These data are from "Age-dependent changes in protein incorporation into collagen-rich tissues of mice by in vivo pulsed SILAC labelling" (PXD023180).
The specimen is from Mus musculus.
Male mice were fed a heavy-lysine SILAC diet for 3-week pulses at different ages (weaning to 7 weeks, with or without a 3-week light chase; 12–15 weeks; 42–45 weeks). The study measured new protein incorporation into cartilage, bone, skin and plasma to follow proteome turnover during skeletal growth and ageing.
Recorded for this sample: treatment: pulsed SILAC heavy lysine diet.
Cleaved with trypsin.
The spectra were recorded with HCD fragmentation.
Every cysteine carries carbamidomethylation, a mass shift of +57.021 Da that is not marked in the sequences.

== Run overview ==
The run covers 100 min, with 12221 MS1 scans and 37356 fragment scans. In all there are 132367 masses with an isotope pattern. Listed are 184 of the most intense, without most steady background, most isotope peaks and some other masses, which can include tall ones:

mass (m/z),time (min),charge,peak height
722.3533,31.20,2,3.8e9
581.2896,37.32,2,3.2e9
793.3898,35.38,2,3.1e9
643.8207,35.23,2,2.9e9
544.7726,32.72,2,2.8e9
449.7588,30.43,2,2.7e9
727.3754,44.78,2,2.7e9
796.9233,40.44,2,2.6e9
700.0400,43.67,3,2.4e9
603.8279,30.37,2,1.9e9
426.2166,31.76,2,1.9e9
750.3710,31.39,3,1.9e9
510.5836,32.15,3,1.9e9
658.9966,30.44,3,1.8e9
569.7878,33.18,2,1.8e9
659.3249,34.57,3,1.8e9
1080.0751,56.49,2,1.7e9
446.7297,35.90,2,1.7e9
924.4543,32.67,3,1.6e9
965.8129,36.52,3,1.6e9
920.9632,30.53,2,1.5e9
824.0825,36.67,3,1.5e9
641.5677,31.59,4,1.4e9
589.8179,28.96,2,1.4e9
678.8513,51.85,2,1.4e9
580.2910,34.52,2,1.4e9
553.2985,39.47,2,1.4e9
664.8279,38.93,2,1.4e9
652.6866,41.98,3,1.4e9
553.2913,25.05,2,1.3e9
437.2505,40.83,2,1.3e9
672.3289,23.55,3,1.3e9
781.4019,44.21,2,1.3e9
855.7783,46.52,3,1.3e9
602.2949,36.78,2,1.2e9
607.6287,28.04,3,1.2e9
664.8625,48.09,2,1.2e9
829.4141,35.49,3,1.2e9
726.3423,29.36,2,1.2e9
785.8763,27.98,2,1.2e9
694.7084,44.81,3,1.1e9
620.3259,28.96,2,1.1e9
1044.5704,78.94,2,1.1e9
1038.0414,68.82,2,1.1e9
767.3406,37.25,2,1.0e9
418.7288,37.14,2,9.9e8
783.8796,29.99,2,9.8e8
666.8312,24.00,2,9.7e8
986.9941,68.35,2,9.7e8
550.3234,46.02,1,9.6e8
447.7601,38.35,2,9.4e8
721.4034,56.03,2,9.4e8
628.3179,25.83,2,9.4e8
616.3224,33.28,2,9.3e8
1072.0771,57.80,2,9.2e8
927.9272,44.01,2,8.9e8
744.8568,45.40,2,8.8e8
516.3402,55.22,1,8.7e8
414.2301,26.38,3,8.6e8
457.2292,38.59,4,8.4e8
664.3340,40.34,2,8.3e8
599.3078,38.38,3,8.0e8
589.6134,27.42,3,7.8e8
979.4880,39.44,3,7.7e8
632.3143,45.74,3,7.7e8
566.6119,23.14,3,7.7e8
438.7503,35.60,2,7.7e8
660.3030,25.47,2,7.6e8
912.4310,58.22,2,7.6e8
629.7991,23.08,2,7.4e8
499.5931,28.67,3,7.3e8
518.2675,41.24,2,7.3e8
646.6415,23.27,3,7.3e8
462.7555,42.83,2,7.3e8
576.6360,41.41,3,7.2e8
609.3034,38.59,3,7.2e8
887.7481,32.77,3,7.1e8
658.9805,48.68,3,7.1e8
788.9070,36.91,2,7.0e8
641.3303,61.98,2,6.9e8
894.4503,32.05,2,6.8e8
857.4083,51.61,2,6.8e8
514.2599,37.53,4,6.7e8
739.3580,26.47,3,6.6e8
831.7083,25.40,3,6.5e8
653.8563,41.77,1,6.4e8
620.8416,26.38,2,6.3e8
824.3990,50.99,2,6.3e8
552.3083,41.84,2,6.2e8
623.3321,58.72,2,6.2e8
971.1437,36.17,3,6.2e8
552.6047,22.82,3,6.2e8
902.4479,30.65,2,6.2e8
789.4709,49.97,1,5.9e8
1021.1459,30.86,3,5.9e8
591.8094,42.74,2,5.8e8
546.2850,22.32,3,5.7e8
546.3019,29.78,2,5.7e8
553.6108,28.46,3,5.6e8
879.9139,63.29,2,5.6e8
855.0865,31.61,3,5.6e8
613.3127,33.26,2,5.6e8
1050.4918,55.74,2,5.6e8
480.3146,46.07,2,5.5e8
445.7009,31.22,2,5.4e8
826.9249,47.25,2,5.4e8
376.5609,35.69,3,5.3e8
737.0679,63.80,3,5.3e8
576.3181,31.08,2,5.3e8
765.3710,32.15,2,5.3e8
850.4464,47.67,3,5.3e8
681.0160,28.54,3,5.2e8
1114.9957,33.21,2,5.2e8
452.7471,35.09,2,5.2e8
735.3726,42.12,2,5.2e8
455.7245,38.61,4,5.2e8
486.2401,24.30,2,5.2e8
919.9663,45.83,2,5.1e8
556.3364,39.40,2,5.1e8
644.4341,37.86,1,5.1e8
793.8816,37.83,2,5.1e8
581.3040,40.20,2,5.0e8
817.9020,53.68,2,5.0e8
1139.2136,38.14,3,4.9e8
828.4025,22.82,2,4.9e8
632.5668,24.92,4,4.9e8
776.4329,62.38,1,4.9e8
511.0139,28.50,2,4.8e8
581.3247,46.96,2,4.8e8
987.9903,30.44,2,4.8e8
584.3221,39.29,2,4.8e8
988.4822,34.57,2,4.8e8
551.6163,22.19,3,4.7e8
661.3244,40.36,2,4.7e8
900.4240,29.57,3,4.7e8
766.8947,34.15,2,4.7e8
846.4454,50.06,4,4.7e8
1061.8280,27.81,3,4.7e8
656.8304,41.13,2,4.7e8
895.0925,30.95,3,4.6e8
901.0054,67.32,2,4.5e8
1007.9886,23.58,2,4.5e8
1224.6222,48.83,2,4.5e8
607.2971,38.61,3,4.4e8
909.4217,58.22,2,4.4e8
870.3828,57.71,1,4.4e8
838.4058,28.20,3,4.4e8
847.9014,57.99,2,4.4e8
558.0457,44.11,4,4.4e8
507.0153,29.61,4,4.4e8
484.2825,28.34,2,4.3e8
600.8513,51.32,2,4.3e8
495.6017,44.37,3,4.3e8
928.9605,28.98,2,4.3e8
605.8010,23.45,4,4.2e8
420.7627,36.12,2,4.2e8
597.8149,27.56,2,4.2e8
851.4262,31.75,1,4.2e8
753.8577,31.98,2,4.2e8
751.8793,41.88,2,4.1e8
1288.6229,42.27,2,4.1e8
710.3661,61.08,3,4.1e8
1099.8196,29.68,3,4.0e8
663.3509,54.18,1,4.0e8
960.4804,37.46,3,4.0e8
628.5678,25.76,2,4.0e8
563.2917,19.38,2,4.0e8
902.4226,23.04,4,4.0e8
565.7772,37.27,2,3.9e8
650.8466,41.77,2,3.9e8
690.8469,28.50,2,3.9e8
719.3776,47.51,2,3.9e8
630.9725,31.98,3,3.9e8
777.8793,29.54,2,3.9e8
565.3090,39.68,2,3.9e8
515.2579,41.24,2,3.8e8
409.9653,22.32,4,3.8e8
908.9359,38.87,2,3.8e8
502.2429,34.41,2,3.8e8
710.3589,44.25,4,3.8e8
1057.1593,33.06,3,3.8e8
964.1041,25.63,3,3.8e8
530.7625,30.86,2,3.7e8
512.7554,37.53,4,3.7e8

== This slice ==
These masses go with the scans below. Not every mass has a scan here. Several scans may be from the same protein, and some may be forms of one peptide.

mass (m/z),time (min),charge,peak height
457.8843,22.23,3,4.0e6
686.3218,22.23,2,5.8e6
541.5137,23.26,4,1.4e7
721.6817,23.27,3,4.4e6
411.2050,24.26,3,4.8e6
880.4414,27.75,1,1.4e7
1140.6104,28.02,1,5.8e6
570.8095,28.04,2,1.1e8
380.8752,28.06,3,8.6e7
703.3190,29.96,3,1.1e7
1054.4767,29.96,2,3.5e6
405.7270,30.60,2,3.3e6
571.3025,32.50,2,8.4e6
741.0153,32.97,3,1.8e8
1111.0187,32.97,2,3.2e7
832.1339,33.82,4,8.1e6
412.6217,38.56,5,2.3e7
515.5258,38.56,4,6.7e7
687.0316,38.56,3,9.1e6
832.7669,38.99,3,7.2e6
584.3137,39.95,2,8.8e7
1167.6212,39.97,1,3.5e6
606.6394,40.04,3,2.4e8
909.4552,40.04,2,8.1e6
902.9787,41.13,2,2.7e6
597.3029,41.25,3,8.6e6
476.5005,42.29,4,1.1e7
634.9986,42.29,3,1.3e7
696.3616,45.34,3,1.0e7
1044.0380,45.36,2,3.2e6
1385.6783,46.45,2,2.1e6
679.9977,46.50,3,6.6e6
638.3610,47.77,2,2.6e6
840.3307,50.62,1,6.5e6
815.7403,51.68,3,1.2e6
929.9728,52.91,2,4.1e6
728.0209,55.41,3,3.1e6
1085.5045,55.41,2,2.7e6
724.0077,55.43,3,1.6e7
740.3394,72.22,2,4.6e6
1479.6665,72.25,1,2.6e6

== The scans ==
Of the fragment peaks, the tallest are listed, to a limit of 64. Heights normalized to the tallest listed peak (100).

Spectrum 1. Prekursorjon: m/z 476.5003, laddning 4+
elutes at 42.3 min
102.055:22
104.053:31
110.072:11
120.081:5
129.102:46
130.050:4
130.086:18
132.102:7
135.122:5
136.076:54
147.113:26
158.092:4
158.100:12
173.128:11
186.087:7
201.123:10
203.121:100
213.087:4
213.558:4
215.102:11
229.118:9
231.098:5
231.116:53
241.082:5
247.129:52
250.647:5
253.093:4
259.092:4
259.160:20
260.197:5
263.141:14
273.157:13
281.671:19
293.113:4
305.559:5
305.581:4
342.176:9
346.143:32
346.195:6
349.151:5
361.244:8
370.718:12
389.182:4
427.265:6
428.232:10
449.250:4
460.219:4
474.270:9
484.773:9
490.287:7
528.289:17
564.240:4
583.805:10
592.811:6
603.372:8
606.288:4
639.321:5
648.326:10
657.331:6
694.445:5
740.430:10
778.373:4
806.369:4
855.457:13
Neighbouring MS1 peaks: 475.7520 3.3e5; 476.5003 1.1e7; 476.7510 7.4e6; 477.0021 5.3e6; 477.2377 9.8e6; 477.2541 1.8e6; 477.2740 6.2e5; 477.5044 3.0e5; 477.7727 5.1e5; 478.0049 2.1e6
Call: IKNAYEESLDHLETLK (prob. 0.99)
Peak annotations:
* 136.076 = Imm-Y
* 129.102 = y(1)-H2O
* 147.113 = y(1)
* 102.055 = Imm-E
* 130.086 = y(1)-NH3
* 528.289 = y(9)++
* 855.457 = y(7)
* 370.718 = y(6)++
* 110.072 = Imm-H
* 428.232 = y(7)++
* 648.326 = y(11)-H2O++
* 740.430 = y(6)
* 583.805 = y(10)-H2O++
* 484.773 = y(8)++
* 603.372 = y(5)
* 361.244 = y(3)
* 490.287 = y(4)
* 427.265 = b(4)
* 592.811 = y(10)++
* 657.331 = y(11)++
* 349.151 = internal NAY
* 260.197 = y(2)

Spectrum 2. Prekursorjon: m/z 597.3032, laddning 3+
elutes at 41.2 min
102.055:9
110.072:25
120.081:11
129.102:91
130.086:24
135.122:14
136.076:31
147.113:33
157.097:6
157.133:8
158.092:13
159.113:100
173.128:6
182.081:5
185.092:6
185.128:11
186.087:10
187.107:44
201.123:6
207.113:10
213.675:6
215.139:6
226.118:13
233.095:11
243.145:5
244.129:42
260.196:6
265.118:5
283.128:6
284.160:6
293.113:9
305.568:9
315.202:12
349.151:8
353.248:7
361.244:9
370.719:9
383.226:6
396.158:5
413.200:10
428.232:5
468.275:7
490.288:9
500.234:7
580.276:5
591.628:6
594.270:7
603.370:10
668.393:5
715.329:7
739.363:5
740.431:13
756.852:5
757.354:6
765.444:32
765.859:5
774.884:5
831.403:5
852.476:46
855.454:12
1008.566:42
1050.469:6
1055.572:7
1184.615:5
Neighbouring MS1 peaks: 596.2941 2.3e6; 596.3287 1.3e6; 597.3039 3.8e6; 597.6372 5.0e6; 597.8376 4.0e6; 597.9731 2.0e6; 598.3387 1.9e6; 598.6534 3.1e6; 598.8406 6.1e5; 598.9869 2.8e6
Compared with scan 1, this peptide measures about 113.08 Da lighter. Shared peaks include that scan's y(2), y(3), y(4), y(5), y(6), y(6)++, y(7) and y(7)++.
Call: KNAYEESLDHLETLK (prob. 0.99)
Peak annotations:
* 129.102 = y(1)-H2O
* 147.113 = y(1)
* 136.076 = Imm-Y
* 110.072 = Imm-H
* 130.086 = y(1)-NH3
* 740.431 = y(6)
* 226.118 = b(2)-NH3
* 855.454 = y(7)
* 603.370 = y(5)
* 490.288 = y(4)
* 102.055 = Imm-E
* 370.719 = y(6)++
* 361.244 = y(3)
* 349.151 = internal NAY
* 1055.572 = y(9)
* 715.329 = b(12)++
* 594.270 = b(10)++
* 757.354 = b(13)-H2O++ isotope
* 260.196 = y(2)
* 591.628 = precursor-NH3+++
* 1050.469 = b(9)
* 756.852 = b(13)-H2O++
* 428.232 = y(7)++
* 765.859 = b(13)++
* 1184.615 = y(10)
* 831.403 = y(14)++
* 243.145 = b(2)

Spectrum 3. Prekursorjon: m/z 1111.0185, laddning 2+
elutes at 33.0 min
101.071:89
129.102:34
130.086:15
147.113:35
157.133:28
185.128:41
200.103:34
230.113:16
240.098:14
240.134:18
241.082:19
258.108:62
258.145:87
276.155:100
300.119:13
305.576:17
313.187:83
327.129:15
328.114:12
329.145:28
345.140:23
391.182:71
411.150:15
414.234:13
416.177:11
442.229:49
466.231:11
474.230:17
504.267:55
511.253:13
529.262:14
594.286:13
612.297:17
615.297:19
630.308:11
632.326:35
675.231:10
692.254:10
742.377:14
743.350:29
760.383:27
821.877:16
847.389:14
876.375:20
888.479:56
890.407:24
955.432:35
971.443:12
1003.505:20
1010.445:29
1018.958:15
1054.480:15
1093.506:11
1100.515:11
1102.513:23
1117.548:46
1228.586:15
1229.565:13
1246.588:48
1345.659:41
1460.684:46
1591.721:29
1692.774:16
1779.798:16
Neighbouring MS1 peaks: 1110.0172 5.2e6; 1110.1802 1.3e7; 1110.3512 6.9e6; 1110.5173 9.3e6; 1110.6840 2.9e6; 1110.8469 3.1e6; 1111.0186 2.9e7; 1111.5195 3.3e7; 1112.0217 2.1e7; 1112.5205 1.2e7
Call: LAQESTMDVENDKQQLDEK (prob. 0.99)
Peak annotations:
* 276.155 = y(2)
* 101.071 = Imm-Q
* 258.145 = y(2)-H2O
* 313.187 = b(3)
* 391.182 = y(3)
* 258.108 = internal QE
* 888.479 = y(7)
* 504.267 = y(4)
* 442.229 = b(4)
* 1246.588 = y(10)
* 1460.684 = y(12)
* 1117.548 = y(9)
* 1345.659 = y(11)
* 185.128 = b(2)
* 632.326 = y(5)
* 147.113 = y(1)
* 129.102 = y(1)-H2O
* 200.103 = internal AQ
* 1591.721 = y(13)
* 1010.445 = y(17)-NH3++
* 157.133 = a(2)
* 329.145 = internal AQE
* 760.383 = y(6)
* 890.407 = y(15)++
* 345.140 = internal QES
* 1102.513 = precursor-NH3++
* 1003.505 = y(8)
* 876.375 = b(8)
* 615.297 = y(5)-NH3
* 612.297 = b(6)-H2O
* 1692.774 = y(14)
* 230.113 = internal QE-CO
* 1779.798 = y(15)
* 1228.586 = y(10)-H2O
* 1054.480 = y(18)++
* 1018.958 = y(17)++
* 327.129 = internal QES-H2O
* 130.086 = y(1)-NH3
* 742.377 = y(6)-H2O
* 240.098 = internal QE-H2O
* 529.262 = b(5)
* 1229.565 = y(10)-NH3
* 511.253 = b(5)-H2O
* 414.234 = a(4)
* 416.177 = internal AQES
* 1100.515 = y(9)-NH3
* 630.308 = b(6)

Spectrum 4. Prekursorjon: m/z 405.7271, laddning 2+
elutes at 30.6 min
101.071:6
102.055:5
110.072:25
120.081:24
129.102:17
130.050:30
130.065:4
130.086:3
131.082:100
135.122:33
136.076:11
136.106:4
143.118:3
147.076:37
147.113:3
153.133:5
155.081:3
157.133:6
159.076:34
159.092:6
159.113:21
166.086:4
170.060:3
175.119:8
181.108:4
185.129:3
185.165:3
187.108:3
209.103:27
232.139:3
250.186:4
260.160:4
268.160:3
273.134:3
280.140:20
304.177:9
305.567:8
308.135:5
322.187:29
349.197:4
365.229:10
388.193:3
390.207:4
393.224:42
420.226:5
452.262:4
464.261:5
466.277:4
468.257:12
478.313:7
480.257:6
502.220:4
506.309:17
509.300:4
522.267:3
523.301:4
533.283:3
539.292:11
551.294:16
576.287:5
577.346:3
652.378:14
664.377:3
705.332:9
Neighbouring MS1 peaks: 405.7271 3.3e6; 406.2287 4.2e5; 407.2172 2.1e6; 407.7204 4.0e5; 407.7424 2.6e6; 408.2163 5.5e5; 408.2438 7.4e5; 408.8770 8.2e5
Call: SALAHALQ (prob. 0.99)
Peak annotations:
* 131.082 = a(2)
* 393.224 = internal ALAH
* 147.076 = y(1)
* 159.076 = b(2)
* 130.050 = y(1)-NH3
* 322.187 = internal LAH
* 209.103 = internal AH
* 110.072 = Imm-H
* 280.140 = internal AHA
* 551.294 = b(6)
* 652.378 = y(6)
* 468.257 = y(4)
* 539.292 = y(5)
* 101.071 = Imm-Q
* 480.257 = b(5)
* 157.133 = internal AL-CO
* 523.301 = a(6)
* 181.108 = internal AH-CO
* 452.262 = a(5)
* 260.160 = y(2)
* 522.267 = y(5)-NH3
* 533.283 = b(6)-H2O
* 664.377 = b(7)
* 185.129 = internal AL

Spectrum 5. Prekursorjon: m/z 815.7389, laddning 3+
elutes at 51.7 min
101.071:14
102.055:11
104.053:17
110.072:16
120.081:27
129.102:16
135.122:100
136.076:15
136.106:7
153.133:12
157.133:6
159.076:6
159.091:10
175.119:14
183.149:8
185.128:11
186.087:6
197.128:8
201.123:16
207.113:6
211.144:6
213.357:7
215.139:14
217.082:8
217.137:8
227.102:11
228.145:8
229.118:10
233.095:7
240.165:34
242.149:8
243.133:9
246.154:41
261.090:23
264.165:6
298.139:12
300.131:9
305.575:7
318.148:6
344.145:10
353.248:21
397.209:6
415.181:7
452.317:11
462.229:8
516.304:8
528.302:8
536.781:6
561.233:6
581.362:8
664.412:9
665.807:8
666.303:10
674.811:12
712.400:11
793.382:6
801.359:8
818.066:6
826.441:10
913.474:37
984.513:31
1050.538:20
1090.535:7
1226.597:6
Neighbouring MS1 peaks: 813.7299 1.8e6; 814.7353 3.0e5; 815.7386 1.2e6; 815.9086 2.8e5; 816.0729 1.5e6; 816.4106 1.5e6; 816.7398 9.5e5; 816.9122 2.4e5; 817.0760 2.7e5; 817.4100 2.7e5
Call: EK(+6)SEMK(+6)MEIDDLASNMEVISK(+6) (prob. 0.99)
Peak annotations:
* 135.122 = y(1)-H2O
* 246.154 = b(2)-H2O
* 913.474 = y(8)
* 240.165 = y(2)
* 984.513 = y(9)
* 353.248 = y(3)
* 104.053 = Imm-M
* 153.133 = y(1)
* 674.811 = b(11)++
* 452.317 = y(4)
* 712.400 = y(6)
* 102.055 = a(1)
* 344.145 = internal IDD
* 826.441 = y(7)
* 666.303 = b(11)-NH3++
* 581.362 = y(5)
* 462.229 = b(4)-H2O
* 665.807 = b(11)-H2O++
* 136.106 = y(1)-NH3
* 415.181 = internal DDLA
* 264.165 = b(2)

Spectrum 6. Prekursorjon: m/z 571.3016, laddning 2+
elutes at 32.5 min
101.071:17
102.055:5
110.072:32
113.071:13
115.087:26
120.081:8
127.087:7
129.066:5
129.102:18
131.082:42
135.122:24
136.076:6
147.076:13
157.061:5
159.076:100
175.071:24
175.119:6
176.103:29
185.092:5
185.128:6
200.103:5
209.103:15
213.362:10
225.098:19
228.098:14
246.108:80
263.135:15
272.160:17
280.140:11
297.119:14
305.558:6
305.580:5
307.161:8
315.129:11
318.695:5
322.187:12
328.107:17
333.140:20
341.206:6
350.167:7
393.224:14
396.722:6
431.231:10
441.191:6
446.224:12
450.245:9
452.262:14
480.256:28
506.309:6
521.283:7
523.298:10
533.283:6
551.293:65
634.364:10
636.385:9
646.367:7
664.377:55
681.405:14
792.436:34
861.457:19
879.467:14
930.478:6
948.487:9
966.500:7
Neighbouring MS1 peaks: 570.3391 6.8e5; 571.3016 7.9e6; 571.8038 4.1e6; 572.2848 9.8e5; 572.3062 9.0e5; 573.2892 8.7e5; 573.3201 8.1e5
Compared with scan 4, the neutral mass is about 331.15 Da heavier. The peaks in common include that scan's b(2), b(5), b(6) and b(7).
Call: SALAHALQSSR(cit) (prob. 0.90)
Peak annotations:
* 159.076 = b(2)
* 246.108 = y(2)-NH3
* 551.293 = b(6)
* 664.377 = b(7)
* 131.082 = a(2)
* 792.436 = b(8)
* 110.072 = Imm-H
* 176.103 = y(1)
* 480.256 = b(5)
* 175.071 = internal SS
* 333.140 = y(3)-NH3
* 861.457 = b(9)-H2O
* 101.071 = Imm-Q
* 272.160 = b(3)
* 209.103 = internal AH
* 263.135 = y(2)
* 452.262 = a(5)
* 393.224 = internal ALAH
* 879.467 = b(9)
* 147.076 = internal SS-CO
* 322.187 = internal LAH
* 280.140 = internal AHA
* 431.231 = b(9)-H2O++
* 523.298 = a(6)
* 450.245 = internal HALQ
* 636.385 = a(7)
* 948.487 = b(10)-H2O
* 966.500 = b(10)
* 646.367 = b(7)-H2O
* 350.167 = y(3)
* 533.283 = b(6)-H2O
* 396.722 = b(8)++
* 185.128 = internal AL
* 157.061 = internal SS-H2O

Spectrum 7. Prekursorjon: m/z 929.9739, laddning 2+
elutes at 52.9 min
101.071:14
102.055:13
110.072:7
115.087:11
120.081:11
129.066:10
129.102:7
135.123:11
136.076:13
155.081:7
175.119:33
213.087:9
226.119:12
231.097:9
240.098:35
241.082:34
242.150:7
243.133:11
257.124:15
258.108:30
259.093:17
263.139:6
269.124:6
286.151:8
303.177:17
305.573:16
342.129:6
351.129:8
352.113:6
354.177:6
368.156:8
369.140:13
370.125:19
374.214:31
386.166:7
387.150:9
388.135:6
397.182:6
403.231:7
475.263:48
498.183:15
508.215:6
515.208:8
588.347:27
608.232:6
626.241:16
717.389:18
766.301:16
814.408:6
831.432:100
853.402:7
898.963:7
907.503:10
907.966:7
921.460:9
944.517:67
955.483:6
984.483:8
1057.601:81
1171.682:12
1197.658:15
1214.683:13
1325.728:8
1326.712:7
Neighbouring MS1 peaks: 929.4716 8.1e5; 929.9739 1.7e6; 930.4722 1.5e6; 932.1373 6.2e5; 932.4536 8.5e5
Call: EEEQQRLINELTAQR as its M+2 isotope (prob. 0.70); alternatively EEEQQ(deam)RLINELTAQR as its M+1 isotope (prob. 0.20)
The 1 Da shift has two readings: isotope or deamidation.
Peak annotations for the first candidate:
* 831.432 = y(7)
* 1057.601 = y(9)
* 944.517 = y(8)
* 475.263 = y(4)
* 240.098 = internal EQ-H2O
* 241.082 = b(2)-H2O
* 175.119 = y(1)
* 374.214 = y(3)
* 258.108 = internal EQ
* 588.347 = y(5)
* 370.125 = b(3)-H2O
* 717.389 = y(6)
* 303.177 = y(2)
* 259.093 = b(2)
* 626.241 = b(5)-H2O
* 257.124 = internal QQ
* 498.183 = b(4)-H2O
* 101.071 = Imm-Q
* 102.055 = a(1)
* 369.140 = internal EEQ-H2O
* 243.133 = internal EL
* 387.150 = internal EEQ
* 231.097 = a(2)
* 515.208 = internal EEQQ
* 286.151 = y(2)-NH3
* 368.156 = internal EQQ-H2O
* 386.166 = internal EQQ
* 814.408 = y(7)-NH3
* 388.135 = b(3)

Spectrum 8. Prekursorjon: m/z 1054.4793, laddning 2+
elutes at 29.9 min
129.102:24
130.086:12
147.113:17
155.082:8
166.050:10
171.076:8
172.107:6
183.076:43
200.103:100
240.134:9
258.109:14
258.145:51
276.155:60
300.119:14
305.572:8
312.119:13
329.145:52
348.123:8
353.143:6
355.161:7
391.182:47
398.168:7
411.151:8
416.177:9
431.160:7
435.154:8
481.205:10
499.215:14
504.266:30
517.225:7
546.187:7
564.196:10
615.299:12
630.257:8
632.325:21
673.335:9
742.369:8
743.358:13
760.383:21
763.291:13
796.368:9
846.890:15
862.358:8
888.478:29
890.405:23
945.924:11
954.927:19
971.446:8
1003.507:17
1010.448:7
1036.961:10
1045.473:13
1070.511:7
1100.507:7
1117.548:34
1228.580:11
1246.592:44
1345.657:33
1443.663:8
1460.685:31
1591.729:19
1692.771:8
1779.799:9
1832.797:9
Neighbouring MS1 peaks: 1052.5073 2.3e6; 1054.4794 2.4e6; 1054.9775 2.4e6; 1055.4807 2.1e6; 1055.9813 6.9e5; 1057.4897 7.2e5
Relative to scan 3, the neutral mass is about 113.08 Da lighter. The peaks in common include that scan's y(9), y(10), y(11), y(12), y(13), y(14), y(15) and y(15)++. Moved by the same mass: that scan's b(3) to 200.103 (b(2) here), b(4) to 329.145 (b(3) here), b(5) to 416.177 (b(4) here), b(6) to 517.225 (b(5) here), b(8) to 763.291 (b(7) here).
Call: AQESTMDVENDKQQLDEK (prob. 0.99)
Peak annotations:
* 200.103 = b(2)
* 276.155 = y(2)
* 329.145 = b(3)
* 258.145 = y(2)-H2O
* 391.182 = y(3)
* 1246.592 = y(10)
* 183.076 = b(2)-NH3
* 1117.548 = y(9)
* 1345.657 = y(11)
* 1460.685 = y(12)
* 504.266 = y(4)
* 888.478 = y(7)
* 129.102 = y(1)-H2O
* 890.405 = y(15)++
* 760.383 = y(6)
* 632.325 = y(5)
* 954.927 = y(16)++
* 1591.729 = y(13)
* 147.113 = y(1)
* 1003.507 = y(8)
* 846.890 = y(14)++
* 499.215 = b(5)-H2O
* 258.109 = internal QE
* 1045.473 = precursor-H2O++
* 312.119 = b(3)-NH3
* 763.291 = b(7)
* 743.358 = y(6)-NH3
* 615.299 = y(5)-NH3
* 130.086 = y(1)-NH3
* 945.924 = y(16)-H2O++
* 1228.580 = y(10)-H2O
* 416.177 = b(4)
* 673.335 = y(11)++
* 1779.799 = y(15)
* 1832.797 = b(16)
* 796.368 = y(13)++
* 862.358 = b(8)
* 1443.663 = y(12)-NH3
* 1692.771 = y(14)
* 630.257 = b(6)-H2O
* 348.123 = internal TMD
* 742.369 = y(6)-H2O
* 435.154 = internal STMD
* 398.168 = b(4)-H2O
* 1010.448 = y(17)-NH3++
* 517.225 = b(5)
* 172.107 = a(2)

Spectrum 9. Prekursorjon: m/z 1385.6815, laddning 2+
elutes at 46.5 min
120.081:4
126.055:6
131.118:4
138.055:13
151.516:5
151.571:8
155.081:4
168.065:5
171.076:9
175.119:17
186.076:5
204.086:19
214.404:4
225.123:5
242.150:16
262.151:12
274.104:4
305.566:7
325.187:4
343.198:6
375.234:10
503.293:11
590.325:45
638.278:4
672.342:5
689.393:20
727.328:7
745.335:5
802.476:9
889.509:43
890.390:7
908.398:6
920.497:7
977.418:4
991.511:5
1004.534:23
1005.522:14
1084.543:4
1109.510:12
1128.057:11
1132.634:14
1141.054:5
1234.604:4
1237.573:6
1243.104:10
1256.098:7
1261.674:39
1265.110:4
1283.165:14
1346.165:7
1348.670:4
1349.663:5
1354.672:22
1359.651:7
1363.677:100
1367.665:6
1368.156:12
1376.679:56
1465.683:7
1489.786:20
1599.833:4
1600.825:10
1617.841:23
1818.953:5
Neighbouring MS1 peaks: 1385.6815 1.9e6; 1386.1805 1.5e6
Call: LQTESGEYSRQLDEKDSLVSQLSR as its M+2 isotope (prob. 0.75); alternatively LQTESGEYSRQ(deam)LDEKDSLVSQLSR as its M+1 isotope (prob. 0.15)
The 1 Da shift has two readings: isotope or deamidation.
Peak annotations for the first candidate:
* 590.325 = y(5)
* 889.509 = y(8)
* 1261.674 = y(11)
* 1004.534 = y(9)
* 1617.841 = y(14)
* 689.393 = y(6)
* 1489.786 = y(13)
* 175.119 = y(1)
* 242.150 = b(2)
* 1132.634 = y(10)
* 262.151 = y(2)
* 503.293 = y(4)
* 1600.825 = y(14)-NH3
* 375.234 = y(3)
* 802.476 = y(7)
* 890.390 = b(8)-H2O
* 727.328 = b(7)-H2O
* 908.398 = b(8)
* 343.198 = b(3)
* 745.335 = b(7)
* 225.123 = b(2)-NH3
* 274.104 = internal ESG
* 977.418 = b(9)-H2O
* 325.187 = b(3)-H2O
* 1599.833 = y(14)-H2O

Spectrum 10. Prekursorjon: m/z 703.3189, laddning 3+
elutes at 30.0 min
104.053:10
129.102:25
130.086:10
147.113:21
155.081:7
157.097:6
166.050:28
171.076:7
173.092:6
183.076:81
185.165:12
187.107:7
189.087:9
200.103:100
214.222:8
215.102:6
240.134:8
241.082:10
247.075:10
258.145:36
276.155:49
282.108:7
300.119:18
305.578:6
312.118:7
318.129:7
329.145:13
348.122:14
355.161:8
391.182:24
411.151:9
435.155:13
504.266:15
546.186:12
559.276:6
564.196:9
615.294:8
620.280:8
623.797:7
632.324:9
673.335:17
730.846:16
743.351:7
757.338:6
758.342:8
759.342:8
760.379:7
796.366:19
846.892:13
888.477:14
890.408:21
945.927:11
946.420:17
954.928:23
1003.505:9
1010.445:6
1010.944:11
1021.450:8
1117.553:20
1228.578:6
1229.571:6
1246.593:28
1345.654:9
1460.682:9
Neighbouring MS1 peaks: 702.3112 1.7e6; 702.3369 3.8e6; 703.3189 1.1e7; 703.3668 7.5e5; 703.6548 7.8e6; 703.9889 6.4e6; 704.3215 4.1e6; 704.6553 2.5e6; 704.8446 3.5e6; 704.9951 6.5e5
Same neutral mass as scan 8, at another charge and at about the same time. The peaks in common include that scan's y(10), y(11), y(11)++, y(12), y(13)++, y(14)++, y(15)++ and y(16)++.
Call: AQESTMDVENDKQQLDEK (prob. 0.99)
Peak annotations:
* 200.103 = b(2)
* 183.076 = b(2)-NH3
* 276.155 = y(2)
* 258.145 = y(2)-H2O
* 1246.593 = y(10)
* 129.102 = y(1)-H2O
* 391.182 = y(3)
* 954.928 = y(16)++
* 147.113 = y(1)
* 890.408 = y(15)++
* 1117.553 = y(9)
* 796.366 = y(13)++
* 300.119 = internal EST-H2O
* 673.335 = y(11)++
* 946.420 = y(16)-NH3++
* 730.846 = y(12)++
* 504.266 = y(4)
* 348.122 = internal TMD
* 888.477 = y(7)
* 846.892 = y(14)++
* 435.155 = internal STMD
* 329.145 = b(3)
* 1010.944 = y(17)-NH3++ isotope
* 945.927 = y(16)-H2O++
* 247.075 = internal MD
* 130.086 = y(1)-NH3
* 104.053 = Imm-M
* 189.087 = internal ST
* 1460.682 = y(12)
* 1003.505 = y(8)
* 1345.654 = y(11)
* 632.324 = y(5)
* 615.294 = y(5)-NH3
* 312.118 = b(3)-NH3
* 623.797 = y(10)++
* 760.379 = y(6)
* 743.351 = y(6)-NH3
* 318.129 = internal EST
* 187.107 = internal DV-CO
* 171.076 = internal ST-H2O
* 1229.571 = y(10)-NH3
* 1010.445 = y(17)-NH3++
* 215.102 = internal DV
* 559.276 = y(9)++
* 1228.578 = y(10)-H2O

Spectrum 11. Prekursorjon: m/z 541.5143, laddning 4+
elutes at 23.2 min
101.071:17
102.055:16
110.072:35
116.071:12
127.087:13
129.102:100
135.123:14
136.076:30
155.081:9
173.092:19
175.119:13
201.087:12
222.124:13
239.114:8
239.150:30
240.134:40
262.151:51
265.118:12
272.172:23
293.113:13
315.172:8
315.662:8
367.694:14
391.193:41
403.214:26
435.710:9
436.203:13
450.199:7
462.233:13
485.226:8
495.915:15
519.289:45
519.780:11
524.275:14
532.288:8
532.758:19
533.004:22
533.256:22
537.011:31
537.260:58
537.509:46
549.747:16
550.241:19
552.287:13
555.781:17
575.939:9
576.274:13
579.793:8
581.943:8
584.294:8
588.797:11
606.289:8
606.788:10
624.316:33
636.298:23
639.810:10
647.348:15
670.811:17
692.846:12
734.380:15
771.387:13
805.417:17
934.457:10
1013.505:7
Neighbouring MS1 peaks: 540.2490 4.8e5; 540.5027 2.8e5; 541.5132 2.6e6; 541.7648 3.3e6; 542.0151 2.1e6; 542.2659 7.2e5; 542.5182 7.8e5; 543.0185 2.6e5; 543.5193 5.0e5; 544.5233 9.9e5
Call: QKYEETHAELEASQKESR (prob. 0.99)
Peak annotations:
* 537.260 = precursor-NH3++++
* 262.151 = y(2)
* 537.509 = precursor-NH3++++ isotope
* 519.289 = y(4)
* 391.193 = y(3)
* 240.134 = b(2)-NH3
* 110.072 = Imm-H
* 624.316 = y(11)++
* 537.011 = precursor-H2O++++
* 136.076 = Imm-Y
* 239.150 = b(2)-H2O
* 403.214 = y(7)++
* 636.298 = y(16)+++
* 173.092 = internal AE-CO
* 550.241 = b(9)-NH3++
* 101.071 = a(1)
* 805.417 = y(7)
* 670.811 = b(11)-H2O++
* 549.747 = b(9)-H2O++
* 102.055 = Imm-E
* 647.348 = y(5)
* 495.915 = y(13)+++
* 734.380 = y(6)
* 524.275 = y(9)++
* 367.694 = y(6)++
* 462.233 = y(12)+++
* 175.119 = y(1)
* 293.113 = internal YE
* 201.087 = internal AE
* 265.118 = internal YE-CO
* 692.846 = y(12)++
* 588.797 = y(10)++
* 606.788 = b(10)-H2O++ isotope
* 934.457 = y(8)
* 315.662 = y(5)-NH3++
* 239.114 = internal TH
* 315.172 = y(5)-H2O++
* 485.226 = b(8)-H2O++
* 606.289 = b(10)-H2O++
* 581.943 = y(15)+++
* 579.793 = y(10)-H2O++
* 450.199 = b(7)-NH3++

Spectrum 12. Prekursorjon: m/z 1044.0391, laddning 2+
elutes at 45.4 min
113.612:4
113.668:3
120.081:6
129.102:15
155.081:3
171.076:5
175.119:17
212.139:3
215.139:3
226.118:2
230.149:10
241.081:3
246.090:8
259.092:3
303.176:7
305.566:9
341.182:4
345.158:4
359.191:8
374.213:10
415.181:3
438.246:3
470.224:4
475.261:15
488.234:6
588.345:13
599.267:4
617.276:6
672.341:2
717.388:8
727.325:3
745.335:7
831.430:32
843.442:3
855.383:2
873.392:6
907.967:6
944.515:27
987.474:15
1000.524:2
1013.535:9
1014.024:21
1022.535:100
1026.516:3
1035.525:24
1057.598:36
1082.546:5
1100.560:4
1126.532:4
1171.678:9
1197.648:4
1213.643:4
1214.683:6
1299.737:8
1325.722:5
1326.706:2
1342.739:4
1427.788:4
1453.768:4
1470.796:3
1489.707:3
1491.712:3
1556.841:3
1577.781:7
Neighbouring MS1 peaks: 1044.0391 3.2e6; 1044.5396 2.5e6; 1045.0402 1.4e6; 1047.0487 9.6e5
Call: TKEEEQQR(cit)LINELTAQR (prob. 0.90)
Peak annotations:
* 1057.598 = y(9)
* 831.430 = y(7)
* 944.515 = y(8)
* 1035.525 = precursor-NH3++
* 175.119 = y(1)
* 475.261 = y(4)
* 588.345 = y(5)
* 230.149 = b(2)
* 374.213 = y(3)
* 359.191 = b(3)
* 717.388 = y(6)
* 745.335 = b(6)
* 303.176 = y(2)
* 1214.683 = y(10)
* 617.276 = b(5)
* 873.392 = b(7)
* 488.234 = b(4)
* 1325.722 = y(11)-NH3
* 1197.648 = y(10)-NH3
* 341.182 = b(3)-H2O
* 1342.739 = y(11)
* 1453.768 = y(12)-NH3
* 599.267 = b(5)-H2O
* 1126.532 = b(9)-NH3
* 470.224 = b(4)-H2O
* 259.092 = internal EE
* 212.139 = b(2)-H2O
* 1470.796 = y(12)
* 241.081 = internal EE-H2O
* 727.325 = b(6)-H2O
* 215.139 = internal LT
* 855.383 = b(7)-H2O

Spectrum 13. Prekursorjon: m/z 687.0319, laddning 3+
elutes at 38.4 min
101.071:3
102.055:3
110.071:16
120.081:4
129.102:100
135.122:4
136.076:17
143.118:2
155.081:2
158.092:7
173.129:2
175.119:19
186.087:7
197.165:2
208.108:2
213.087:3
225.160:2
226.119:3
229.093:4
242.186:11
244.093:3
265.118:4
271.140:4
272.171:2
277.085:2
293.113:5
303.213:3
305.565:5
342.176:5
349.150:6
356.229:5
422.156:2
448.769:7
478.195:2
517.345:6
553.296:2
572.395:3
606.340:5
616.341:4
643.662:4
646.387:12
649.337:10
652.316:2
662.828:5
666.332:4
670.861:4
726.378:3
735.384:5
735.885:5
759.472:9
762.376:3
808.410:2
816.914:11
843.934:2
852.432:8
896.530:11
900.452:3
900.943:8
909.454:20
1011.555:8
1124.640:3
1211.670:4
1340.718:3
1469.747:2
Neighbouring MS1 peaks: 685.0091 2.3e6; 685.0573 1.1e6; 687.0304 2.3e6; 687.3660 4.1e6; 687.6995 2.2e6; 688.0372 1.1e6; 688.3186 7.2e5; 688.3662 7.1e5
Compared with scan 1, this peptide measures about 156.10 Da heavier. Moved by the same mass: that scan's y(1) to 303.213 (y(2) here), y(3) to 517.345 (y(4) here), y(4) to 646.387 (y(5) here), y(5) to 759.472 (y(6) here), y(6) to 896.530 (y(7) here).
Call: IKNAYEESLDHLETLKR (prob. 0.99)
Peak annotations:
* 909.454 = y(15)++
* 175.119 = y(1)
* 136.076 = Imm-Y
* 110.071 = Imm-H
* 646.387 = y(5)
* 242.186 = b(2)
* 896.530 = y(7)
* 816.914 = y(13)++
* 649.337 = y(16)+++
* 759.472 = y(6)
* 852.432 = y(14)++
* 1011.555 = y(8)
* 900.943 = y(15)-NH3++
* 448.769 = y(7)++
* 158.092 = y(1)-NH3
* 186.087 = internal NA
* 517.345 = y(4)
* 349.150 = internal NAY
* 735.885 = y(12)++ isotope
* 735.384 = y(12)++
* 606.340 = y(10)++
* 356.229 = b(3)
* 293.113 = internal YE
* 265.118 = internal YE-CO
* 1211.670 = y(10)
* 670.861 = y(11)++
* 900.452 = y(15)-H2O++
* 1340.718 = y(11)
* 1124.640 = y(9)
* 726.378 = y(12)-H2O++
* 303.213 = y(2)
* 102.055 = Imm-E
* 1469.747 = y(12)
* 478.195 = internal NAYE
* 225.160 = b(2)-NH3
* 422.156 = internal YEE

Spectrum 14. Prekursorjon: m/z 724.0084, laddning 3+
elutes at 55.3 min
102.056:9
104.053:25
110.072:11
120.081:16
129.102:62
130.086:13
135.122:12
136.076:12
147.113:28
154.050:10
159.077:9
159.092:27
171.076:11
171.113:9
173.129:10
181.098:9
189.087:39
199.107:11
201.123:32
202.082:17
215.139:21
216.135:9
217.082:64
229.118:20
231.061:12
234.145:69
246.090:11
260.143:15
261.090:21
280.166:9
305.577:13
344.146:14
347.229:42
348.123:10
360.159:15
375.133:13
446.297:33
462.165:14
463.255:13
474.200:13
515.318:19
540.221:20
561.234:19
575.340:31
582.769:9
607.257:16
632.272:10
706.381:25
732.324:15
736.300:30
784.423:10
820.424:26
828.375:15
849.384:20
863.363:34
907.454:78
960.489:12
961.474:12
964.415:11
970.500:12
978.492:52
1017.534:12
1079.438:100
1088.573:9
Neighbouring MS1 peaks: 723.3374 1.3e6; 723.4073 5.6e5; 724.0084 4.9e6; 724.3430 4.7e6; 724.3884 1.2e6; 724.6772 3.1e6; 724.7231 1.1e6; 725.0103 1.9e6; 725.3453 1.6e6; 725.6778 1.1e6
Call: SEMKMEIDDLASNMEVISK (prob. 0.99)
Peak annotations:
* 1079.438 = b(9)
* 907.454 = y(8)
* 234.145 = y(2)
* 217.082 = b(2)
* 129.102 = y(1)-H2O
* 978.492 = y(9)
* 347.229 = y(3)
* 189.087 = a(2)
* 446.297 = y(4)
* 201.123 = internal IS
* 575.340 = y(5)
* 736.300 = b(6)
* 147.113 = y(1)
* 820.424 = y(7)
* 104.053 = Imm-M
* 706.381 = y(6)
* 215.139 = y(4)-NH3++
* 261.090 = internal EM
* 229.118 = internal ID
* 849.384 = b(7)
* 540.221 = b(9)++
* 202.082 = internal SN
* 607.257 = b(5)
* 260.143 = internal MK
* 360.159 = internal MEV
* 462.165 = internal SNME
* 344.146 = internal IDD
* 474.200 = b(8)-NH3++
* 130.086 = y(1)-NH3
* 375.133 = internal NME
* 960.489 = y(9)-H2O
* 231.061 = internal DD
* 961.474 = y(9)-NH3
* 246.090 = internal NM
* 964.415 = b(8)
* 173.129 = internal IS-CO
* 348.123 = b(3)
* 102.056 = Imm-E
* 216.135 = y(2)-H2O
* 159.077 = internal AS
Likely also present: EAVKNLEWIAGGTWTPSALK (3+), giving y(5) 515.318, b(7) 784.423, b(8) 970.500, y(10) 1017.534, y(11) 1088.573

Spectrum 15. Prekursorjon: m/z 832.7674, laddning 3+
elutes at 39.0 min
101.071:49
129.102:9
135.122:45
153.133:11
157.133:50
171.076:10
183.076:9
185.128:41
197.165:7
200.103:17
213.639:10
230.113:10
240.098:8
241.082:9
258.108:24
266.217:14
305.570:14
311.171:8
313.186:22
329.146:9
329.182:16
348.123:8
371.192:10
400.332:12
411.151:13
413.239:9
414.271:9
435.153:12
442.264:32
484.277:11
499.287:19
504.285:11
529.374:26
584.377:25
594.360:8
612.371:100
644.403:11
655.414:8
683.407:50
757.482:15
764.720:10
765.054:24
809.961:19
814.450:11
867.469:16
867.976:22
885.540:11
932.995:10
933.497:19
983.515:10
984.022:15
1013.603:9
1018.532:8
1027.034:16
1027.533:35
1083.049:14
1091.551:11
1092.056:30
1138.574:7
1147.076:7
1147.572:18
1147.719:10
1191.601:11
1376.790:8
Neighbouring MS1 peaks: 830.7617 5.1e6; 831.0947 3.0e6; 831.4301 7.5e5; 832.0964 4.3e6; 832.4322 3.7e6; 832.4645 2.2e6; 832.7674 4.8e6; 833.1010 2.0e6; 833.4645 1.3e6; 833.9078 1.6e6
Call: LAQESTM(ox)DVENDK(+6)QQLDEK(+6)LK(+6) (prob. 0.90)
Peak annotations:
* 157.133 = a(2)
* 101.071 = Imm-Q
* 135.122 = y(1)-H2O
* 185.128 = b(2)
* 529.374 = y(4)
* 313.186 = b(3)
* 1147.572 = y(19)-H2O++
* 757.482 = y(6)
* 266.217 = y(2)
* 400.332 = y(3)
* 644.403 = y(5)
* 153.133 = y(1)
* 885.540 = y(7)
* 1147.719 = y(9)
* 1013.603 = y(8)
* 329.146 = internal AQE
* 1376.790 = y(11)

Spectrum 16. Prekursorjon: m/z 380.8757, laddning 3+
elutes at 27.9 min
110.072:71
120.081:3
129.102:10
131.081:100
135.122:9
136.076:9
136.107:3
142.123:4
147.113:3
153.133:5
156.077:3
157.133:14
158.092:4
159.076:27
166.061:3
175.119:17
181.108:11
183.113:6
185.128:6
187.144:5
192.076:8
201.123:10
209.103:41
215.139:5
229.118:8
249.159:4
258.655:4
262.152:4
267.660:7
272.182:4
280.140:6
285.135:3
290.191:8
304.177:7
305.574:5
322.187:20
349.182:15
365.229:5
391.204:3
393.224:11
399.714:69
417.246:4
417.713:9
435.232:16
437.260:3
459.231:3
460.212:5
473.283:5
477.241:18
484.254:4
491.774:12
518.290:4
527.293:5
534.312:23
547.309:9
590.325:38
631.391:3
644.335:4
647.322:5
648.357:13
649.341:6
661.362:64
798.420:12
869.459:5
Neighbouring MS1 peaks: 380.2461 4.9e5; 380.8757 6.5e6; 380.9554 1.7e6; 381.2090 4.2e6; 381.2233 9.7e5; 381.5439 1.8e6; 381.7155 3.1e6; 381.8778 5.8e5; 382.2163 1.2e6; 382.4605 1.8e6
Compared with scan 6, this peptide measures about 0.98 Da lighter. The peaks in common include scan 6's b(2). Shifted by that mass: scan 6's y(1) to 175.119, y(2) to 262.152, y(3) to 349.182.
Call: SALAHALQSSR (prob. 0.99)
Peak annotations:
* 131.081 = a(2)
* 110.072 = Imm-H
* 399.714 = y(7)++
* 661.362 = y(6)
* 209.103 = internal AH
* 590.325 = y(5)
* 159.076 = b(2)
* 322.187 = internal LAH
* 477.241 = y(4)
* 175.119 = y(1)
* 435.232 = y(8)++
* 349.182 = y(3)
* 157.133 = internal AL-CO
* 491.774 = y(9)++
* 798.420 = y(7)
* 181.108 = internal AH-CO
* 393.224 = internal ALAH
* 280.140 = internal AHA
* 185.128 = internal AL
* 869.459 = y(8)
* 460.212 = y(4)-NH3
* 527.293 = y(10)++
* 158.092 = y(1)-NH3
* 644.335 = y(6)-NH3
* 262.152 = y(2)
* 518.290 = y(10)-H2O++
* 391.204 = y(7)-NH3++
* 459.231 = y(4)-H2O

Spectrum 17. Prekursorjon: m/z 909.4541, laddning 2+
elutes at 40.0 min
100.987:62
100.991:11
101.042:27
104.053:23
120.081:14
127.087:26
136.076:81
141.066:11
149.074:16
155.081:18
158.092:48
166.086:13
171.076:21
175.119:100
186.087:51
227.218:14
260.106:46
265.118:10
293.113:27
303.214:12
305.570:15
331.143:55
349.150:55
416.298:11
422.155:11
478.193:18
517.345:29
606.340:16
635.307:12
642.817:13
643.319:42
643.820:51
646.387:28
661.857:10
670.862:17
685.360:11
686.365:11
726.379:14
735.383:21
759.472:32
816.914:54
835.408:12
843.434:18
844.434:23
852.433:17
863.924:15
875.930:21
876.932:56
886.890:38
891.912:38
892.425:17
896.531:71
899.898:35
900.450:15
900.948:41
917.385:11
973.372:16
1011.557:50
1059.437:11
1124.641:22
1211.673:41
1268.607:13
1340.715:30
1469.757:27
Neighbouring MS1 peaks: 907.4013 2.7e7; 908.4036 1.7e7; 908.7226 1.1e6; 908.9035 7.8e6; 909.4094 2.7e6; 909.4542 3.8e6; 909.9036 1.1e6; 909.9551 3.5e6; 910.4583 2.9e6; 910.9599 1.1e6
Relative to scan 13, the neutral mass is about 241.18 Da lighter. Recurring here: scan 13's y(10), y(10)++, y(11), y(11)++, y(12), y(12)++, y(13)++ and y(14)++.
Call: NAYEESLDHLETLKR (prob. 0.99)
Peak annotations:
* 175.119 = y(1)
* 136.076 = Imm-Y
* 896.531 = y(7)
* 349.150 = b(3)
* 331.143 = b(3)-H2O
* 816.914 = y(13)++
* 186.087 = b(2)
* 1011.557 = y(8)
* 158.092 = a(2)
* 1211.673 = y(10)
* 900.948 = precursor-NH3++
* 759.472 = y(6)
* 1340.715 = y(11)
* 517.345 = y(4)
* 646.387 = y(5)
* 1469.757 = y(12)
* 293.113 = internal YE
* 1124.641 = y(9)
* 735.383 = y(12)++
* 843.434 = y(14)-H2O++
* 478.193 = b(4)
* 852.433 = y(14)++
* 670.862 = y(11)++
* 606.340 = y(10)++
* 900.450 = precursor-H2O++
* 726.379 = y(12)-H2O++
* 303.214 = y(2)
* 416.298 = y(3)
* 1059.437 = b(9)
* 422.155 = internal YEE
* 265.118 = internal YE-CO
* 661.857 = y(11)-H2O++

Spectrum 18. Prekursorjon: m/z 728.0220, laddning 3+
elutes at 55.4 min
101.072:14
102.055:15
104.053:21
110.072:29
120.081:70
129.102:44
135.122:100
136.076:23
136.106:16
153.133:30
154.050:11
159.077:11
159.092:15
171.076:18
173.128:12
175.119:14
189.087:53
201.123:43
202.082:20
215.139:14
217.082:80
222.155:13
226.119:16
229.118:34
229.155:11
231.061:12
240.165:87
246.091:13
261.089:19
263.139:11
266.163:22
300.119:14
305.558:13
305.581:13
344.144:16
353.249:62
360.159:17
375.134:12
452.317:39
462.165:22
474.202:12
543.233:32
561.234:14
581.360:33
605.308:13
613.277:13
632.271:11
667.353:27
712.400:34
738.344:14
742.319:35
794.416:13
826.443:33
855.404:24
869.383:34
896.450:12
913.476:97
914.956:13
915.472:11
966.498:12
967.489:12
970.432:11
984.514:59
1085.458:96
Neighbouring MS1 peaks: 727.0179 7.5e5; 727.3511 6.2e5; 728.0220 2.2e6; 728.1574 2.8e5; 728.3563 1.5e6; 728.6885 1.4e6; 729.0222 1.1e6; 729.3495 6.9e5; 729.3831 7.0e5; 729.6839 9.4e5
Compared with scan 5, this peptide measures about 263.15 Da lighter. The peaks in common include scan 5's y(2), y(3), y(4), y(5), y(6), y(7), y(8) and y(9). Moved by the same mass, divided by the ion's charge: scan 5's b(11)++ to 543.233 (b(9)++ here).
Call: SEMK(+6)MEIDDLASNMEVISK(+6) (prob. 0.99)
Peak annotations:
* 135.122 = y(1)-H2O
* 913.476 = y(8)
* 1085.458 = b(9)
* 240.165 = y(2)
* 217.082 = b(2)
* 353.249 = y(3)
* 984.514 = y(9)
* 189.087 = a(2)
* 201.123 = internal IS
* 452.317 = y(4)
* 742.319 = b(6)
* 229.118 = internal ID
* 712.400 = y(6)
* 581.360 = y(5)
* 826.443 = y(7)
* 543.233 = b(9)++
* 153.133 = y(1)
* 855.404 = b(7)
* 266.163 = internal MK(+6)
* 462.165 = internal SNME
* 104.053 = Imm-M
* 202.082 = internal SN
* 261.089 = internal EM
* 360.159 = internal MEV
* 136.106 = y(1)-NH3
* 344.144 = internal IDD
* 102.055 = Imm-E
* 222.155 = y(2)-H2O
* 246.091 = internal NM
* 613.277 = b(5)
* 966.498 = y(9)-H2O
* 967.489 = y(9)-NH3
* 474.202 = internal NMEV
* 375.134 = internal NME
* 231.061 = internal DD
* 173.128 = internal IS-CO
* 896.450 = y(8)-NH3
* 159.077 = internal AS
* 970.432 = b(8)

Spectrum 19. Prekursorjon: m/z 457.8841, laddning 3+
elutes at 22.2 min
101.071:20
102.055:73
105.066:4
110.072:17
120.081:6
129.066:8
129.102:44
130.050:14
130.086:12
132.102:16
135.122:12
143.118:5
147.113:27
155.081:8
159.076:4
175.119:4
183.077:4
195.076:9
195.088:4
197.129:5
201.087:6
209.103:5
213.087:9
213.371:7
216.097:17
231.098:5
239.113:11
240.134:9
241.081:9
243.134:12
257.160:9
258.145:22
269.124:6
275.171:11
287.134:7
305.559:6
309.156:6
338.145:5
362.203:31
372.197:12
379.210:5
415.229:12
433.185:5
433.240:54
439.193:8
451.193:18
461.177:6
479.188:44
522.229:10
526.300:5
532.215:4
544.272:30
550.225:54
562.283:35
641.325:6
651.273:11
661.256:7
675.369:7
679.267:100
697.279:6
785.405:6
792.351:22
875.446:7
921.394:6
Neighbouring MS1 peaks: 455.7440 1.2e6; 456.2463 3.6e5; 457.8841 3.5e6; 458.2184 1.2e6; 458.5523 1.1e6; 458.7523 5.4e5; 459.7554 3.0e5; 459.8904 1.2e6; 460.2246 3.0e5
Call: EETHAELEASQK (prob. 0.99)
Peak annotations:
* 679.267 = b(6)-H2O
* 102.055 = a(1)
* 550.225 = b(5)-H2O
* 433.240 = y(4)
* 129.102 = y(1)-H2O
* 479.188 = b(4)-H2O
* 562.283 = y(5)
* 362.203 = y(3)
* 544.272 = y(5)-H2O
* 147.113 = y(1)
* 792.351 = b(7)-H2O
* 258.145 = y(2)-NH3
* 101.071 = Imm-Q
* 110.072 = Imm-H
* 216.097 = internal SQ
* 243.134 = internal EL
* 415.229 = y(4)-H2O
* 130.086 = y(1)-NH3
* 275.171 = y(2)
* 239.113 = internal TH
* 241.081 = b(2)-H2O
* 257.160 = y(2)-H2O
* 439.193 = internal ETHA
* 675.369 = y(6)
* 287.134 = internal ASQ
* 875.446 = y(8)
* 269.124 = internal ASQ-H2O
* 697.279 = b(6)
* 201.087 = internal AE
* 921.394 = b(8)-H2O
* 209.103 = internal HA
* 338.145 = internal HAE
* 231.098 = a(2)
* 183.077 = internal AE-H2O
* 159.076 = internal AS

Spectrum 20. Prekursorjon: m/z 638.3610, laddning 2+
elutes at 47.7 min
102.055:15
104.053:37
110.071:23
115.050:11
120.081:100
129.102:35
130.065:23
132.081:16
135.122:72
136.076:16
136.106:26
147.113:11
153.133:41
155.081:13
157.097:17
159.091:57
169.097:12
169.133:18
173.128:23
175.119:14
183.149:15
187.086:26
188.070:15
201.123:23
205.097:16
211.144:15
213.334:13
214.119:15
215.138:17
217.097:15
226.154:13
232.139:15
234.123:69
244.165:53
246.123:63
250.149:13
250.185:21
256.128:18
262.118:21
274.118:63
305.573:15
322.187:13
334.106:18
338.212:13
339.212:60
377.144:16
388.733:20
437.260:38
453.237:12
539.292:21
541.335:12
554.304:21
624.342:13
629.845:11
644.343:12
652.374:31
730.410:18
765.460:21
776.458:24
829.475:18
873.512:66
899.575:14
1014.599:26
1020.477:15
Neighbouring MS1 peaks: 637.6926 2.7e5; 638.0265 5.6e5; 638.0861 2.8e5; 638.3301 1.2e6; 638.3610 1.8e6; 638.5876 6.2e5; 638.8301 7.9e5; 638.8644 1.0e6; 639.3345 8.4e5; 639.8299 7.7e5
Call: NFDK(+6)ILAEWK(+6) (prob. 0.99)
Peak annotations:
* 120.081 = Imm-F
* 135.122 = y(1)-H2O
* 234.123 = a(2)
* 339.212 = y(2)
* 159.091 = Imm-W
* 153.133 = y(1)
* 652.374 = y(5)
* 1014.599 = y(8)
* 136.106 = y(1)-NH3
* 262.118 = b(2)
* 539.292 = y(4)
* 765.460 = y(6)
* 377.144 = b(3)
* 102.055 = Imm-E
* 899.575 = y(7)
* 624.342 = b(5)
* 322.187 = y(2)-NH3
* 629.845 = precursor-NH3++

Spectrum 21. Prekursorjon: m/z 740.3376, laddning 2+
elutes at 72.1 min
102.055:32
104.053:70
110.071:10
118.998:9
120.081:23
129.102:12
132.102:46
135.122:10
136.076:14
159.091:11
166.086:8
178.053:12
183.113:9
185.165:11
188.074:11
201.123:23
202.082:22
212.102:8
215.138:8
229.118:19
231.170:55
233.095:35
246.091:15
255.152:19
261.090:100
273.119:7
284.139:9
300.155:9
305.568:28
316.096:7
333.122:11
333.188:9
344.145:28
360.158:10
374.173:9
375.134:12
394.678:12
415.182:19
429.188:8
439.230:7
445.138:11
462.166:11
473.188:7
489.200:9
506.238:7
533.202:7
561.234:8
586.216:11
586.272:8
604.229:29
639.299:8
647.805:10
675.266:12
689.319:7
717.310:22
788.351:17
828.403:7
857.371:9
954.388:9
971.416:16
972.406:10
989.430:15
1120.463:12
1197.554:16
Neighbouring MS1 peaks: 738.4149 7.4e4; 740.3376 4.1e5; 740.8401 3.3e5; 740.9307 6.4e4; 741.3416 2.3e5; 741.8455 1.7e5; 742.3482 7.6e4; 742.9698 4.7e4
Call: MEIDDLASNMEVI (prob. 0.99)
Peak annotations:
* 261.090 = b(2)
* 104.053 = Imm-M
* 231.170 = y(2)
* 132.102 = y(1)
* 233.095 = a(2)
* 102.055 = Imm-E
* 604.229 = b(5)
* 344.145 = internal IDD
* 201.123 = internal ID-CO
* 717.310 = b(6)
* 202.082 = internal SN
* 229.118 = internal ID
* 415.182 = internal DDLA
* 788.351 = b(7)
* 971.416 = b(9)-H2O
* 989.430 = b(9)
* 246.091 = internal NM
* 1120.463 = b(10)
* 375.134 = internal NME
* 462.166 = internal SNME
* 586.216 = b(5)-H2O
* 333.122 = internal SNM
* 972.406 = b(9)-NH3
* 360.158 = internal MEV
* 489.200 = b(4)
* 374.173 = b(3)
* 300.155 = internal DLA
* 857.371 = b(8)-H2O
* 273.119 = internal ASN
* 689.319 = a(6)
* 473.188 = internal EIDD

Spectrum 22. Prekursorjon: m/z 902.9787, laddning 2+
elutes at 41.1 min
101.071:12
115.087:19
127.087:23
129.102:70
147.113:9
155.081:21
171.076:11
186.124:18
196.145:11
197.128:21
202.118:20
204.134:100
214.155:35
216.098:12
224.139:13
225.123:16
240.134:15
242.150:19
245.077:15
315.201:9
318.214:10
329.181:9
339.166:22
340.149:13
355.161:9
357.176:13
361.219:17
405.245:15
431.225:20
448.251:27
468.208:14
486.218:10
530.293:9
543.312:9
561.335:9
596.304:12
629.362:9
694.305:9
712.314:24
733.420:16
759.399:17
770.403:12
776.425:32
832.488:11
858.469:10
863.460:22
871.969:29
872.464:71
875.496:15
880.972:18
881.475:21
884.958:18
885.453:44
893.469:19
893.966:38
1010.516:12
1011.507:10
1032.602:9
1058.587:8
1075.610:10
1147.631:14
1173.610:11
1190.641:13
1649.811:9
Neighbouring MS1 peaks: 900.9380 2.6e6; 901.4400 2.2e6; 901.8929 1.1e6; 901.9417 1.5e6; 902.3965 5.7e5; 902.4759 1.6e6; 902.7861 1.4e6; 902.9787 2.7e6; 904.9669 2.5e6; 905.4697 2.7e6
Call: QLDEKDSLVSQ(deam)LSRGK as its M+1 isotope (prob. 0.75); alternatively other (prob. 0.25)
Peak annotations:
* 204.134 = y(2)
* 129.102 = y(1)-H2O
* 893.966 = precursor-NH3++
* 214.155 = a(2)
* 776.425 = y(7)
* 712.314 = b(6)-NH3
* 339.166 = b(3)-H2O
* 242.150 = b(2)
* 893.469 = precursor-H2O++
* 186.124 = y(2)-H2O
* 759.399 = y(7)-NH3
* 225.123 = b(2)-NH3
* 245.077 = internal DE
* 875.496 = y(8)
* 468.208 = b(4)-H2O
* 340.149 = b(3)-NH3
* 224.139 = b(2)-H2O
* 1190.641 = y(11)
* 357.176 = b(3)
* 101.071 = a(1)
* 596.304 = b(5)-H2O
* 1010.516 = b(9)-H2O
* 1173.610 = y(11)-NH3
* 1011.507 = b(9)-NH3
* 486.218 = b(4)
* 858.469 = y(8)-NH3
* 1075.610 = y(10)
* 147.113 = y(1)
* 329.181 = a(3)
* 1058.587 = y(10)-NH3

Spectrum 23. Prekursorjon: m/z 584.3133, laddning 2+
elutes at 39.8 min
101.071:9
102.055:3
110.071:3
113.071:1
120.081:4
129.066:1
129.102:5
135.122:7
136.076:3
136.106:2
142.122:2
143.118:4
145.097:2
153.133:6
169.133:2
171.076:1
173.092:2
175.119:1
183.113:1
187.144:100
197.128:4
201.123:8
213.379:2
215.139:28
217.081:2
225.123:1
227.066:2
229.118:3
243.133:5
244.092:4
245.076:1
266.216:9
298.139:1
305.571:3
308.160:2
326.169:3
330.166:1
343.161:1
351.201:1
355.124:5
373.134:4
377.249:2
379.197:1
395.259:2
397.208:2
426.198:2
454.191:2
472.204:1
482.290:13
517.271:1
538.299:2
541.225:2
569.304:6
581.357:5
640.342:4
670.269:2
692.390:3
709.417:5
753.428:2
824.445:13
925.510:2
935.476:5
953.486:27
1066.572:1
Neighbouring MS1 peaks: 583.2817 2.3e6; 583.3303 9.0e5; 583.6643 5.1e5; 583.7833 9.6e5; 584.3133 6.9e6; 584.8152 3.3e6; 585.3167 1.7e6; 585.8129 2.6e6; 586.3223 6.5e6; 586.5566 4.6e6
Call: TLEDQVSELK(+6) (prob. 0.99)
Peak annotations:
* 187.144 = a(2)
* 215.139 = b(2)
* 953.486 = y(8)
* 824.445 = y(7)
* 482.290 = y(4)
* 101.071 = Imm-Q
* 266.216 = y(2)
* 135.122 = y(1)-H2O
* 153.133 = y(1)
* 243.133 = internal LE
* 581.357 = y(5)
* 355.124 = internal EDQ-H2O
* 709.417 = y(6)
* 935.476 = y(8)-H2O
* 373.134 = internal EDQ
* 244.092 = internal DQ
* 197.128 = b(2)-H2O
* 102.055 = Imm-E
* 692.390 = y(6)-NH3
* 326.169 = b(3)-H2O
* 377.249 = y(3)-H2O
* 395.259 = y(3)
* 136.106 = y(1)-NH3
* 217.081 = internal SE
* 227.066 = internal ED-H2O
* 472.204 = internal EDQV
* 225.123 = internal LE-H2O
* 343.161 = internal DQV
* 1066.572 = y(9)
* 245.076 = internal ED
* 330.166 = internal SEL

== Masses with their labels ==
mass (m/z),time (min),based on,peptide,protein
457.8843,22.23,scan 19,EETHAELEASQK,Myh1 (or a close relative)
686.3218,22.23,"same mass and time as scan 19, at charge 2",EETHAELEASQK,Myh1 (or a close relative)
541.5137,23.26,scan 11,QKYEETHAELEASQKESR,Myh1
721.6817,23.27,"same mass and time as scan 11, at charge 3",QKYEETHAELEASQKESR,Myh1
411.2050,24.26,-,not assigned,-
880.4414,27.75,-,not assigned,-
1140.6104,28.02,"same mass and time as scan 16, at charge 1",SALAHALQSSR,Myh1
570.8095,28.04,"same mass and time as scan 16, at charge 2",SALAHALQSSR,Myh1
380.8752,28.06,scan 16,SALAHALQSSR,Myh1
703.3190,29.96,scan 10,AQESTMDVENDKQQLDEK,Myh1
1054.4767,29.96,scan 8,AQESTMDVENDKQQLDEK,Myh1
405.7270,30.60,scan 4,SALAHALQ,Myh1
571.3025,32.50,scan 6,SALAHALQSSR(cit),Myh1
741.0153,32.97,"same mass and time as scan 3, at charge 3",LAQESTMDVENDKQQLDEK,Myh1
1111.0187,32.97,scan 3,LAQESTMDVENDKQQLDEK,Myh1
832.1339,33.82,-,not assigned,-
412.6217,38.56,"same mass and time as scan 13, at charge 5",IKNAYEESLDHLETLKR,Myh1
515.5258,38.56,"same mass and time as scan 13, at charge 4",IKNAYEESLDHLETLKR,Myh1
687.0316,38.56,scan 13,IKNAYEESLDHLETLKR,Myh1
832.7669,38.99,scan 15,LAQESTM(ox)DVENDK(+6)QQLDEK(+6)LK(+6),Myh1
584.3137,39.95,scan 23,TLEDQVSELK(+6),Myh1 (or a close relative)
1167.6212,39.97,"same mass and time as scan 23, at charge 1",TLEDQVSELK(+6),Myh1 (or a close relative)
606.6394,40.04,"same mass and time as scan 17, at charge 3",NAYEESLDHLETLKR,Myh1
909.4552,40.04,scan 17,NAYEESLDHLETLKR,Myh1
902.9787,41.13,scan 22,QLDEKDSLVSQ(deam)LSRGK as its M+1 isotope (uncertain),"Myh1, if the peptide is right"
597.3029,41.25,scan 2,KNAYEESLDHLETLK,Myh1
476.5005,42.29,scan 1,IKNAYEESLDHLETLK,Myh1
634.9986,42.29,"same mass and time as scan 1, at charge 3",IKNAYEESLDHLETLK,Myh1
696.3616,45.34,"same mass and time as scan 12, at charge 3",TKEEEQQR(cit)LINELTAQR,Myh1
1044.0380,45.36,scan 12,TKEEEQQR(cit)LINELTAQR,Myh1
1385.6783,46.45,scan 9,LQTESGEYSRQLDEKDSLVSQLSR as its M+2 isotope (uncertain),Myh1
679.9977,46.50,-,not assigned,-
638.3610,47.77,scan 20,NFDK(+6)ILAEWK(+6),Myh1 (or a close relative)
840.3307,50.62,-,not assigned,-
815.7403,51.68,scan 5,EK(+6)SEMK(+6)MEIDDLASNMEVISK(+6),Myh1
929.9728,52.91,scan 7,EEEQQRLINELTAQR as its M+2 isotope (uncertain),Myh1 (or a close relative)
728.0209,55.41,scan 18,SEMK(+6)MEIDDLASNMEVISK(+6),Myh1
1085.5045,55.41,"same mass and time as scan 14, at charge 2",SEMKMEIDDLASNMEVISK,Myh1
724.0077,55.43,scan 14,SEMKMEIDDLASNMEVISK,Myh1
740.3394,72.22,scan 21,MEIDDLASNMEVI,Myh1
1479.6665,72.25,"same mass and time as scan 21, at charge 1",MEIDDLASNMEVI,Myh1

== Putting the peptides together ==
- Scans 1, 2, 3, 4, 5, 6, 7, 8, 9, 10, 11, 12, 13, 14, 15, 16, 17, 18, 19, 20, 21 and 23: 19 peptides of Myosin-1 (Myh1, Q5SX40). These scans cover residues 1068-1088, 1227-1247, 1258-1284, 1287-1310, 1334-1344, 1455-1482 and 1491-1507 of its 1942 residues. 4 of the peptides could also come from a close relative. Scan 22 may belong here too.